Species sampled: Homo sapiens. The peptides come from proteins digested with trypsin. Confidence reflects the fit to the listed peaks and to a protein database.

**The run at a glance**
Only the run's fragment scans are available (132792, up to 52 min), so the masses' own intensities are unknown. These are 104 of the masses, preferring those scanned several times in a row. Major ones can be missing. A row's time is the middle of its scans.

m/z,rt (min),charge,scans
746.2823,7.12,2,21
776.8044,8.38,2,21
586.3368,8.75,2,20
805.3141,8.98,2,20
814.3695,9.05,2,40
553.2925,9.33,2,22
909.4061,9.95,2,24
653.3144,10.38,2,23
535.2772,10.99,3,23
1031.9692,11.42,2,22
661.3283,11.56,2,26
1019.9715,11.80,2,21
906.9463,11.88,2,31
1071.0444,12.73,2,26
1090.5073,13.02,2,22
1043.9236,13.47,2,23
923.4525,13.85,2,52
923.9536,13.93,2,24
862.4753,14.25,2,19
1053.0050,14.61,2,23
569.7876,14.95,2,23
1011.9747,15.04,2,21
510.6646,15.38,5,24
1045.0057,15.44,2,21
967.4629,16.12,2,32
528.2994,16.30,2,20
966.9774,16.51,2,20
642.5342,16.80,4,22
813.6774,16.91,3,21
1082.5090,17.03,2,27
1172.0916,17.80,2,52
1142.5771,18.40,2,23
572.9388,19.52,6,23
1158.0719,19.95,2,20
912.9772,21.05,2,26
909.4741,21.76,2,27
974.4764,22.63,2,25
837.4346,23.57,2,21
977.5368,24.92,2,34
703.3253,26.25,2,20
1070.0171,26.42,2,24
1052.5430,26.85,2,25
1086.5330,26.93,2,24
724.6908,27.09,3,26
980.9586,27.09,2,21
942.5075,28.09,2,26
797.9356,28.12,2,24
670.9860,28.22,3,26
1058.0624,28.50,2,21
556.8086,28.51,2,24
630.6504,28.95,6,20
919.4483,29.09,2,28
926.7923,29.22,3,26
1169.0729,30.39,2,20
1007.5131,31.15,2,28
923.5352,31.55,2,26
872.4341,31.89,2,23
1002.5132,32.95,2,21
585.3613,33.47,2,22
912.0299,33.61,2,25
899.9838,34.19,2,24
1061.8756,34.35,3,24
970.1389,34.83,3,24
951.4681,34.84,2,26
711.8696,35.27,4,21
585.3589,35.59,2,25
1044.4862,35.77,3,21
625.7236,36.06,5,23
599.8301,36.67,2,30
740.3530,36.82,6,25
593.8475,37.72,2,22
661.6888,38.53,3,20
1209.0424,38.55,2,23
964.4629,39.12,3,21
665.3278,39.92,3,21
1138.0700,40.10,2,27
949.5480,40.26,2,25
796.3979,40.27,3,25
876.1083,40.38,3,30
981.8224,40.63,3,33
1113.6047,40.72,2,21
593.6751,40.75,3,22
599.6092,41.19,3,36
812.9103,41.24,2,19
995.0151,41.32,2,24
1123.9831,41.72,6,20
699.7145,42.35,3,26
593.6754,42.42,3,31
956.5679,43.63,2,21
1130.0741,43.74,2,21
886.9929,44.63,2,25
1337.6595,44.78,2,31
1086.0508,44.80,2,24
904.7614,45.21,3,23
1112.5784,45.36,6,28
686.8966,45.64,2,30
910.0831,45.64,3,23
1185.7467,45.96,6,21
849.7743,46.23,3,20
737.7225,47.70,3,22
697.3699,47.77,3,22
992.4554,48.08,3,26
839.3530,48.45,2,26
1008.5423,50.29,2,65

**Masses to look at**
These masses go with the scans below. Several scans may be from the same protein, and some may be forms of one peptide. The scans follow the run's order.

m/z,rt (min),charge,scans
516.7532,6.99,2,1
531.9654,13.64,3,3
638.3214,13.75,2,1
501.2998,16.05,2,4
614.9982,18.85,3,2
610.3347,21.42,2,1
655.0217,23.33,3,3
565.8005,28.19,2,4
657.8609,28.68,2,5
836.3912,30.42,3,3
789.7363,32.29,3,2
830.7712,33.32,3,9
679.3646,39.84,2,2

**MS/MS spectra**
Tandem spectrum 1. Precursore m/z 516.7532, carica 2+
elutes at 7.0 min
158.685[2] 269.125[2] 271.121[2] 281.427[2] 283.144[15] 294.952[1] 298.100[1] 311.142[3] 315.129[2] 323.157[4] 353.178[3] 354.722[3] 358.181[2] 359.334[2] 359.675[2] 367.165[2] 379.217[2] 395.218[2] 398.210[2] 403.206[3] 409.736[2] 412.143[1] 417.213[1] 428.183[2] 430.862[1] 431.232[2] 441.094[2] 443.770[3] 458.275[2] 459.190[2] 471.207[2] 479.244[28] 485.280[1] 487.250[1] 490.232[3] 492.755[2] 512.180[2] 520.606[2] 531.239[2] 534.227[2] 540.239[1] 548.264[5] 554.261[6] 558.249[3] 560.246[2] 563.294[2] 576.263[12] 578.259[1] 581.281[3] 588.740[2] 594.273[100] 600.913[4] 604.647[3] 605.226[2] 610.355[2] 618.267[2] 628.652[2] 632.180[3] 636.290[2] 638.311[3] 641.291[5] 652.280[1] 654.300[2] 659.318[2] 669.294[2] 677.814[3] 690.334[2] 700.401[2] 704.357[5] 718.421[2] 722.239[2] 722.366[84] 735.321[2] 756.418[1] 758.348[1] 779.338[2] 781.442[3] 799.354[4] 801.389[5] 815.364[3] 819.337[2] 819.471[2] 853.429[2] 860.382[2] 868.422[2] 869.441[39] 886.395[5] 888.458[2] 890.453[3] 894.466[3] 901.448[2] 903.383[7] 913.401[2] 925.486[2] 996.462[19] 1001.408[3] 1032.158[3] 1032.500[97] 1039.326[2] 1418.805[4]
Ions assigned: 594.273 (y6), 1032.500 (precursor), 722.366 (y7), 869.441 (y8), 479.244 (y5), 283.144 (a2), 576.263 (y6-H2O), 554.261 (b4), 641.291 (b5), 704.357 (y7-H2O), 886.395 (b8), 353.178 (y7-NH3²⁺), 815.364 (b7), 311.142 (b2), 269.125 (b4-NH3²⁺)
Peptide call: YFKN[+0.9840]SSSAK (0.99)
Protein: Versican core protein (VCAN, P13611)

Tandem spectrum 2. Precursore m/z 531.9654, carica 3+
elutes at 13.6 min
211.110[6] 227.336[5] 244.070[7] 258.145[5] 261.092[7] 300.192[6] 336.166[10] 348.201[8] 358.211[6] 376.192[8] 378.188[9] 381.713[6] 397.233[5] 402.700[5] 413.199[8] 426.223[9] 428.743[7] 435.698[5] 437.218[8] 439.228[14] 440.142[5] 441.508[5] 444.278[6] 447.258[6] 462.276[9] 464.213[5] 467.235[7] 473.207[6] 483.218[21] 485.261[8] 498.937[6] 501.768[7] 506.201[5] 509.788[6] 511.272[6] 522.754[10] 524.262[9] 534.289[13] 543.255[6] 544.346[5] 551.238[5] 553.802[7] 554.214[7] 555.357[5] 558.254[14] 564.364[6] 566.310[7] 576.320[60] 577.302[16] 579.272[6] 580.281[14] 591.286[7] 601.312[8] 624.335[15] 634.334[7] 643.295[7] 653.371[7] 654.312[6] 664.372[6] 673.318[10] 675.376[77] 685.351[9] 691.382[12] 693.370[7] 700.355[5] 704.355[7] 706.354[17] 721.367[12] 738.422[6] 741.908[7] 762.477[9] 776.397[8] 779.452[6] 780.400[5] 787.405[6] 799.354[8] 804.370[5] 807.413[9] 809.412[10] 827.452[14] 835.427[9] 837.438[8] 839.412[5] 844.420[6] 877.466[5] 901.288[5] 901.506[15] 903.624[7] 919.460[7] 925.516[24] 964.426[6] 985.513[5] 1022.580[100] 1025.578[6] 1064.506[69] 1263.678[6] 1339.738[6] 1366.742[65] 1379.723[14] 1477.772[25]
Ions assigned: 1022.580 (y10), 675.376 (y7), 1366.742 (y13), 576.320 (y6), 1477.772 (y14-NH3), 925.516 (y9), 624.335 (y12-H2O²⁺), 901.506 (b8-H2O), 376.192 (y4), 348.201 (internal PHL), 509.788 (b9²⁺), 211.110 (b2-NH3), 498.937 (y14³⁺), 300.192 (internal LVS), 258.145 (internal SLG)
Peptide call: VQTDKPHLVSLGSGR (0.90)
Protein: Pleckstrin homology-like domain family B member 1 (PHLDB1, Q86UU1)

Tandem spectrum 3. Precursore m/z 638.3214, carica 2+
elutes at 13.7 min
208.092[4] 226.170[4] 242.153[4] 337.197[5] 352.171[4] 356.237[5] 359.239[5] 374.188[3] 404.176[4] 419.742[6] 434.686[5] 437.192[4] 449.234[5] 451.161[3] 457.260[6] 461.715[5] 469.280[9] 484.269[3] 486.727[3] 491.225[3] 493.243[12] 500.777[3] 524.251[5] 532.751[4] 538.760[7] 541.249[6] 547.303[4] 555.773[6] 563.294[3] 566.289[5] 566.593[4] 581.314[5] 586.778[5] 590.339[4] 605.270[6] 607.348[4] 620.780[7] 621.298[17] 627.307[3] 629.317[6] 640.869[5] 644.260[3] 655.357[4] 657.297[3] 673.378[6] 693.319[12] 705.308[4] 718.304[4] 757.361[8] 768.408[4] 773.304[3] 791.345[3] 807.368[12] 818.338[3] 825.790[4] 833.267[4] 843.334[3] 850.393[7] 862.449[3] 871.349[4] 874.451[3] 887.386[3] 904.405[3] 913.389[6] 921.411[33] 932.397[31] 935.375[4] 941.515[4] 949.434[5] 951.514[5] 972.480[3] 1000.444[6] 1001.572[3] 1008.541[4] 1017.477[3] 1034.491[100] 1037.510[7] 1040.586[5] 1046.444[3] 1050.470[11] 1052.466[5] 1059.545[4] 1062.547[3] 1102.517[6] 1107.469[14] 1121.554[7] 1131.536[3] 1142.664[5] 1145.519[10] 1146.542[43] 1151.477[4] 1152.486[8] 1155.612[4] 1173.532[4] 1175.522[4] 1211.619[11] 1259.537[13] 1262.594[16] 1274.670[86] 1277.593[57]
Ions assigned: 1034.491 (y9), 921.411 (y8), 493.243 (y4), 807.368 (y7), 693.319 (y6), 1145.519 (y10-NH3), 469.280 (b4), 605.270 (y5-NH3), 629.317 (precursor-H2O²⁺), 566.289 (b5-NH3), 242.153 (b2), 1017.477 (y9-NH3)
Peptide call: IQINNAENTMK (0.99)
Protein: Laminin subunit alpha-4 (LAMA4, Q16363)

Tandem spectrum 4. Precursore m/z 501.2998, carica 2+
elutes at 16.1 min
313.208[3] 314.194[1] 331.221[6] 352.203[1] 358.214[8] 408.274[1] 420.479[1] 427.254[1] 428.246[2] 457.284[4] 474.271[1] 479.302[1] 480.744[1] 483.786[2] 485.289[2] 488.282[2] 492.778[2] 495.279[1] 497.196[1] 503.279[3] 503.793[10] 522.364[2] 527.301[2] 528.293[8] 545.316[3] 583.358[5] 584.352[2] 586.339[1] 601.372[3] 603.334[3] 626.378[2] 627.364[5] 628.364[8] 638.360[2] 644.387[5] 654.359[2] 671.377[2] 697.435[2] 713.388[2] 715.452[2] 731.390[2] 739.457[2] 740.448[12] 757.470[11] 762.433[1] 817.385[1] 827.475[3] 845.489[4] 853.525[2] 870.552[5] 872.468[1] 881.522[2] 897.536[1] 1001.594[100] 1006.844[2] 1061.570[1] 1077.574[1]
Ions assigned: 1001.594 (precursor), 740.448 (y6-NH3), 757.470 (y6), 358.214 (b3), 528.293 (y4-NH3), 331.221 (y2), 870.552 (y7), 644.387 (y5), 627.364 (y5-NH3), 457.284 (b4), 313.208 (y2-H2O), 827.475 (b7), 545.316 (y4), 853.525 (y7-NH3), 626.378 (y5-H2O), 671.377 (b6), 527.301 (y4-H2O), 492.778 (precursor-NH3²⁺), 739.457 (y6-H2O), 427.254 (internal LVVD), 314.194 (y2-NH3)
Peptide call: MILVVDRR (0.99)
Protein: Laminin subunit alpha-4 (LAMA4, Q16363)

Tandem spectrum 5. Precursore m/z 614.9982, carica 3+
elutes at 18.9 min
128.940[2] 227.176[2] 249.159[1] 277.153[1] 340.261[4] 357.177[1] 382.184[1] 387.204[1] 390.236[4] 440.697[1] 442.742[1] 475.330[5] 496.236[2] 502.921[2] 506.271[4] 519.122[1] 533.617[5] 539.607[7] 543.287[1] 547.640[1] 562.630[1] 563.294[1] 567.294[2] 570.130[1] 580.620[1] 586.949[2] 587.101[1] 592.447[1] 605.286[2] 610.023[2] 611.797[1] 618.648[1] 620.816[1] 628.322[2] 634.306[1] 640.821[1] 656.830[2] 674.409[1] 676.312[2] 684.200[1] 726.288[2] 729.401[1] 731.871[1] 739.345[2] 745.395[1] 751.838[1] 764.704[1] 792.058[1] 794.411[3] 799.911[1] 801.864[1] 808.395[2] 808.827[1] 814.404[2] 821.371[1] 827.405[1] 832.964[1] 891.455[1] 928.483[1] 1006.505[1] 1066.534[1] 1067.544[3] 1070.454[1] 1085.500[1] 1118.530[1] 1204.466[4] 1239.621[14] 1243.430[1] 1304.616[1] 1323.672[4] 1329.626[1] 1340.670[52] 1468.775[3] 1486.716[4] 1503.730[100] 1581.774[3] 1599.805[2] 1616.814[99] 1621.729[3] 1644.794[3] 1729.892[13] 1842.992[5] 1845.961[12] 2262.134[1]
Ions assigned: none made
Peptide call: not identified

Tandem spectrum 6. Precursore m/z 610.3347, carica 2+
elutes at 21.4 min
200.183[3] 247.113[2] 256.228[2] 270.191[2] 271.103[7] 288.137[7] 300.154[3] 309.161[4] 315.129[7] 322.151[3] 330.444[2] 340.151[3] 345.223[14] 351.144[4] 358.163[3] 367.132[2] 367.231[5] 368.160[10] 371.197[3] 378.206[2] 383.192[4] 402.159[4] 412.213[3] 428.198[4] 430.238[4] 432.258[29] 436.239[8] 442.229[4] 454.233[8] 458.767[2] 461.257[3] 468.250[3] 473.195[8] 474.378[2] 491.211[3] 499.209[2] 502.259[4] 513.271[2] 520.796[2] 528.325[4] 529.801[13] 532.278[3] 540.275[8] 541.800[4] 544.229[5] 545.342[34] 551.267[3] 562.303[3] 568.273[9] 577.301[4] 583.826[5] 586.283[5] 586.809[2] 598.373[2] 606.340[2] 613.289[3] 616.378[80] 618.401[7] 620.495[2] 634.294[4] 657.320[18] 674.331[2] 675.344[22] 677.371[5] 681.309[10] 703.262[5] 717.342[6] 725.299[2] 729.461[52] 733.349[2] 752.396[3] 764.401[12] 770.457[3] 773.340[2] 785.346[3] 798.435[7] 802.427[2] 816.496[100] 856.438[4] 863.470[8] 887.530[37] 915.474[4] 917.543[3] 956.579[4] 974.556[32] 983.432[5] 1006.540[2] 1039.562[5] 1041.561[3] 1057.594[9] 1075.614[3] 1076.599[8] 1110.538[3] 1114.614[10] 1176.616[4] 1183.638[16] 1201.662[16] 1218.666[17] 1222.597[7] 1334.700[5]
Ions assigned: 816.496 (y8), 616.378 (y6), 729.461 (y7), 887.530 (y9), 545.342 (y5), 974.556 (y10), 432.258 (y4), 657.320 (b8-H2O), 345.223 (y3), 529.801 (y11-NH3²⁺), 1114.614 (y12-H2O), 1057.594 (y11-H2O), 473.195 (b6-H2O), 315.129 (b4-H2O), 586.283 (b7-H2O), 491.211 (b6), 1075.614 (y11), 270.191 (y2-H2O), 598.373 (y6-H2O)
Peptide call: SGTSASLAISGLR (0.99)
Protein: Immunoglobulin lambda variable 1-47 (IGLV1-47, P01700)

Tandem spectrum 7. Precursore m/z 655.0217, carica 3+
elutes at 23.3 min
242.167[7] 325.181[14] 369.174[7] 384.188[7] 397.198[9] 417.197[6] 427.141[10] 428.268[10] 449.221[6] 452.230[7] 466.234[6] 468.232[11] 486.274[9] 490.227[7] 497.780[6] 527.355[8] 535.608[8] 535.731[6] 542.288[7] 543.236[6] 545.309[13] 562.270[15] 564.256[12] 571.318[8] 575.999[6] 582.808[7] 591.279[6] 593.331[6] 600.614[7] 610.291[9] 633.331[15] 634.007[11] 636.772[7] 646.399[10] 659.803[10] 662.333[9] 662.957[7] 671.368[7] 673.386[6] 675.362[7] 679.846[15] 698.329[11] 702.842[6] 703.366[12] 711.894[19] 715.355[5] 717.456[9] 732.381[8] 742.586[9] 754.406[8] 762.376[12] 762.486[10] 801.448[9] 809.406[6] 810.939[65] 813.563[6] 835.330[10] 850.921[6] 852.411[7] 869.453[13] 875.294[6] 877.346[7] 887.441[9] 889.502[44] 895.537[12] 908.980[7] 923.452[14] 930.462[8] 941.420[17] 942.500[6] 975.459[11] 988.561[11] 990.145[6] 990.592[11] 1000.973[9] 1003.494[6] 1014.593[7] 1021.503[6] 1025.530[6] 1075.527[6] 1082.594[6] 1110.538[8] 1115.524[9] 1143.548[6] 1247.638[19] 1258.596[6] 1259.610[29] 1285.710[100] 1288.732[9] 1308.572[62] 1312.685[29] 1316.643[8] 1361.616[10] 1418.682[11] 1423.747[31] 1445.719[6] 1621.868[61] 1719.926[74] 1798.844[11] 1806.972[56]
Ions assigned: 1285.710 (y13), 1719.926 (y17), 810.939 (y16²⁺), 1806.972 (y18), 889.502 (y9), 711.894 (y14²⁺), 703.366 (y14-NH3²⁺), 988.561 (y10), 486.274 (y10-NH3²⁺), 717.456 (y7), 908.980 (b18²⁺), 702.842 (b14²⁺)
Peptide call: [+57.0215]-VSVPTHPEAVGDASLTVVK (0.85) or none of these (0.15)
Protein: Versican core protein (VCAN, P13611)

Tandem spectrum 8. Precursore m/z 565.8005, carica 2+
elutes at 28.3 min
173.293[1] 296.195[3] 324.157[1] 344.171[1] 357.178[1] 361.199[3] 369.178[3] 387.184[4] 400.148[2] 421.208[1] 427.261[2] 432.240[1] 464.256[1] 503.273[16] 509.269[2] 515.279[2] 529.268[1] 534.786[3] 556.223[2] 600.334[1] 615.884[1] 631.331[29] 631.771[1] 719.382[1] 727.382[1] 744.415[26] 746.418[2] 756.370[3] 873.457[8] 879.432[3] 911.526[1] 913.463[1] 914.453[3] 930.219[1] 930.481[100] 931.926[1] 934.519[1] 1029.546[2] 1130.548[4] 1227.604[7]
Ions assigned: 930.481 (y8), 631.331 (y5), 744.415 (y6), 503.273 (y4), 873.457 (y7), 387.184 (b4), 361.199 (y2), 369.178 (b4-H2O), 515.279 (y9²⁺), 1029.546 (y9), 432.240 (y3), 344.171 (y2-NH3), 913.463 (y8-NH3), 727.382 (y6-NH3)
Peptide call: TVGELQAAWR (0.99)
Protein: Versican core protein (VCAN, P13611)

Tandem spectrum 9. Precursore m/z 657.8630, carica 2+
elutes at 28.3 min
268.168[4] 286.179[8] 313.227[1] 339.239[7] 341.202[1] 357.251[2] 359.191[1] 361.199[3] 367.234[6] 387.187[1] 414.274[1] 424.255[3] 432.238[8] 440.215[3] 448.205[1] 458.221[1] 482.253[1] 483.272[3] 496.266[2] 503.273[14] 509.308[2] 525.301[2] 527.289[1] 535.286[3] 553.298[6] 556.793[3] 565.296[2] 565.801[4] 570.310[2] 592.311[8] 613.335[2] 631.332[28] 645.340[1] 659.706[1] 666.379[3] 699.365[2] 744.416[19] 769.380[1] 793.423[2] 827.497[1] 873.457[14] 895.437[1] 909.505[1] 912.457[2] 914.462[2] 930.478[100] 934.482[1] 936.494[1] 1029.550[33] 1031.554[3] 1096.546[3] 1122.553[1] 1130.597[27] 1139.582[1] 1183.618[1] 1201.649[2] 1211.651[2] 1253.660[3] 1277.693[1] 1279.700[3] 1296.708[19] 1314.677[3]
Relative to scan 8, this peptide measures about 184.12 Da heavier. The peaks in common include scan 8's y2, y3, y4, y5, y6, y7, y8 and y9.
Ions assigned: 930.478 (y8), 1029.550 (y9), 631.332 (y5), 1130.597 (y10), 744.416 (y6), 503.273 (y4), 873.457 (y7), 286.179 (b3), 592.311 (y11-H2O²⁺), 432.238 (y3), 367.234 (b4-H2O), 553.298 (b6-H2O), 268.168 (b3-H2O), 565.801 (y10²⁺), 556.793 (y10-H2O²⁺), 361.199 (y2), 666.379 (b7-H2O), 424.255 (b5-H2O), 387.187 (internal TVGE), 1183.618 (y11-H2O)
Peptide call: LATVGELQAAWR (0.99)
Protein: Versican core protein (VCAN, P13611)

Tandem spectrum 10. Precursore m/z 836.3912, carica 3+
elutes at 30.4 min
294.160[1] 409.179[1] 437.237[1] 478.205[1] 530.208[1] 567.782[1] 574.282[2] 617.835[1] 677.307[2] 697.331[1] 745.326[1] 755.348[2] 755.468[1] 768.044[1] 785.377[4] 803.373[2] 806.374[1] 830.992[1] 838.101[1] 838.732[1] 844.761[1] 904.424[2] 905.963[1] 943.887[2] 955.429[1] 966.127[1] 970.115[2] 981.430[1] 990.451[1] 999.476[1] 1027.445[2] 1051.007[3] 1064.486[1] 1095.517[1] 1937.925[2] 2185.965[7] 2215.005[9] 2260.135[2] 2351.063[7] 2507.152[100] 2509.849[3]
Ions assigned: 2507.152 (precursor), 2185.965 (b18), 2351.063 (y18), 803.373 (y19³⁺), 904.424 (y14²⁺), 755.348 (b13-NH3²⁺), 1027.445 (b17-NH3²⁺), 574.282 (y4), 999.476 (b8), 409.179 (b4), 981.430 (y7), 294.160 (b3)
Peptide call: VGHDYQWIGLNDKMFEHDFR (0.90)
Protein: Versican core protein (VCAN, P13611)

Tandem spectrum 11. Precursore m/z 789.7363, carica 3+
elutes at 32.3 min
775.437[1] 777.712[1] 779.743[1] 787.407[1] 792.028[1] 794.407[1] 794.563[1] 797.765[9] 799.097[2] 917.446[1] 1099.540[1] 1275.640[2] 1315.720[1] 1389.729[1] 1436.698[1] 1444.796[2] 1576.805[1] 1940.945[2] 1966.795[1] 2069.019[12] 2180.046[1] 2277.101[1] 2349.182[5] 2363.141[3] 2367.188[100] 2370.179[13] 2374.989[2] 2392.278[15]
Ions assigned: 2367.188 (precursor), 2069.019 (y18), 1940.945 (y16), 794.407 (y6), 787.407 (b14²⁺), 1315.720 (b12), 2180.046 (y19-NH3)
Peptide call: [+57.0215]-LQGAHLTSILSHEEQMFVNR (0.20) or LQGAHLTSILSH[+57.0215]EEQMFVNR (0.05) or LQGAH[+57.0215]LTSILSHEEQMFVNR (0.05) or none of these (0.70)
Protein: Versican core protein (VCAN, P13611), if the peptide is right

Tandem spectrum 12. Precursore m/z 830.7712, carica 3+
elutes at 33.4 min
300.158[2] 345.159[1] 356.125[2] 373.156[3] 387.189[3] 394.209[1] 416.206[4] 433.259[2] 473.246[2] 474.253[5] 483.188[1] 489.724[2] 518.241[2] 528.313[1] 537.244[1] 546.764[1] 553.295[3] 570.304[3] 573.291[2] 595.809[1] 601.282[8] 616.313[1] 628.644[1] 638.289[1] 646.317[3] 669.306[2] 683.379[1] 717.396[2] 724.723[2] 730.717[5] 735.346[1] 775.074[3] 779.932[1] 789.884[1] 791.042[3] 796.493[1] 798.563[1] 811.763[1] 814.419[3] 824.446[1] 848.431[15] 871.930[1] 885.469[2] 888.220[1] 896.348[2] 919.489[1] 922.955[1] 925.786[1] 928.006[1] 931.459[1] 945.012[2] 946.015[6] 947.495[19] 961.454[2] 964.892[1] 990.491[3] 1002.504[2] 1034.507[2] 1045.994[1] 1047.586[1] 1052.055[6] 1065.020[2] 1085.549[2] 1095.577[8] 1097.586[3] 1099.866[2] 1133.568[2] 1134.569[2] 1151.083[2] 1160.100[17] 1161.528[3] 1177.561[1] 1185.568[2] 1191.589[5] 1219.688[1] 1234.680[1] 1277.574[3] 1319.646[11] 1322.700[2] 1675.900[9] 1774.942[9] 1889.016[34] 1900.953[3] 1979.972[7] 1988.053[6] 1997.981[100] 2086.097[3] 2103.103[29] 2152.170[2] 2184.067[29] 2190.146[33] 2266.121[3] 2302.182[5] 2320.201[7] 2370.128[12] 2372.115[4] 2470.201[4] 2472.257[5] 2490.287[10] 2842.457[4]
Ions assigned: none made
Peptide call: not identified

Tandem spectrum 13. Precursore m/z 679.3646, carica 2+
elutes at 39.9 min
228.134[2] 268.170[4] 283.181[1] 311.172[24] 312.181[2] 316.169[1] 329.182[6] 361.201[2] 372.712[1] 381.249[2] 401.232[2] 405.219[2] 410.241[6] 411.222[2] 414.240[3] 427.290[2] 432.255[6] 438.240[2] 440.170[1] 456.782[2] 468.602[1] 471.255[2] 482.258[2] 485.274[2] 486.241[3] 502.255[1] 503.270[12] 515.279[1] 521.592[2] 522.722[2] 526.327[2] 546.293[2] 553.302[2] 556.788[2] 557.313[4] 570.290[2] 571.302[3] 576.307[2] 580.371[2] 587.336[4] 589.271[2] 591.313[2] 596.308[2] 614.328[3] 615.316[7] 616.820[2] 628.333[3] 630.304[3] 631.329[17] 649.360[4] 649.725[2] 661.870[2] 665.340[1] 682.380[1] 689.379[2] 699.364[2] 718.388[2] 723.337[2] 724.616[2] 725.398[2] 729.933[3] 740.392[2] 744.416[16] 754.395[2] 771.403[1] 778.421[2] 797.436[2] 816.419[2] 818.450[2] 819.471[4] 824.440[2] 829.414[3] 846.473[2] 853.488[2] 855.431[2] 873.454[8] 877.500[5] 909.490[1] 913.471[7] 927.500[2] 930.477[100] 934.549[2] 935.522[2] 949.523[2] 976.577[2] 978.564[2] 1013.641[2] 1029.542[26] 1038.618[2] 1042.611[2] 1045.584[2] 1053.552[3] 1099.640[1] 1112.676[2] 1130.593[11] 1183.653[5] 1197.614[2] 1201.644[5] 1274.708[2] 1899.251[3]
Against scan 9, this peptide measures about 43.00 Da heavier. Recurring here: scan 9's y2, y4, y5, y6, y7, y8, y9 and y10. Moved by the same mass: scan 9's b3 to 329.182.
Ions assigned: 930.477 (y8), 1029.542 (y9), 311.172 (b3-H2O), 631.329 (y5), 744.416 (y6), 503.270 (y4), 1130.593 (y10), 873.454 (y7), 410.241 (b4-H2O), 329.182 (b3), 1201.644 (y11), 486.241 (y4-NH3), 228.134 (b2), 556.788 (y10-H2O²⁺), 485.274 (b5), 855.431 (y7-H2O), 596.308 (b6-H2O), 361.201 (y2), 515.279 (y9²⁺), 372.712 (y6²⁺)
Peptide call: [+43.0058]-LATVGELQAAWR (0.85) or none of these (0.15)
Protein: Versican core protein (VCAN, P13611)

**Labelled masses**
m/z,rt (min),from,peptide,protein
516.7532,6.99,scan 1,YFKN[+0.9840]SSSAK,VCAN
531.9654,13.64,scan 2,VQTDKPHLVSLGSGR,PHLDB1
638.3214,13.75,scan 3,IQINNAENTMK,LAMA4
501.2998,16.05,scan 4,MILVVDRR,LAMA4
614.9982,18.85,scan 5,unknown,-
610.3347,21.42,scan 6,SGTSASLAISGLR,IGLV1-47
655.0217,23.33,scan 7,[+57.0215]-VSVPTHPEAVGDASLTVVK,VCAN
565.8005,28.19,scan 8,TVGELQAAWR,VCAN
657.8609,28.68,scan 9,LATVGELQAAWR,VCAN
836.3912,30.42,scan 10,VGHDYQWIGLNDKMFEHDFR,VCAN
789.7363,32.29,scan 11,[+57.0215]-LQGAHLTSILSHEEQMFVNR (only a guess),"VCAN, if the peptide is right"
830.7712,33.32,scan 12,unknown,-
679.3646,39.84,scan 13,[+43.0058]-LATVGELQAAWR,VCAN

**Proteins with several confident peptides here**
- Scans 1, 7, 8, 9, 10 and 13: 5 peptides of Versican core protein (VCAN, P13611). These scans cover residues 101-119, 277-288, 3219-3238 and 3366-3374 of its 3396 residues. Scan 11 may belong here too.
- Scans 3 and 4: 2 peptides of Laminin subunit alpha-4 (LAMA4, Q16363). These scans cover residues 337-347 and 1149-1156 of its 1823 residues.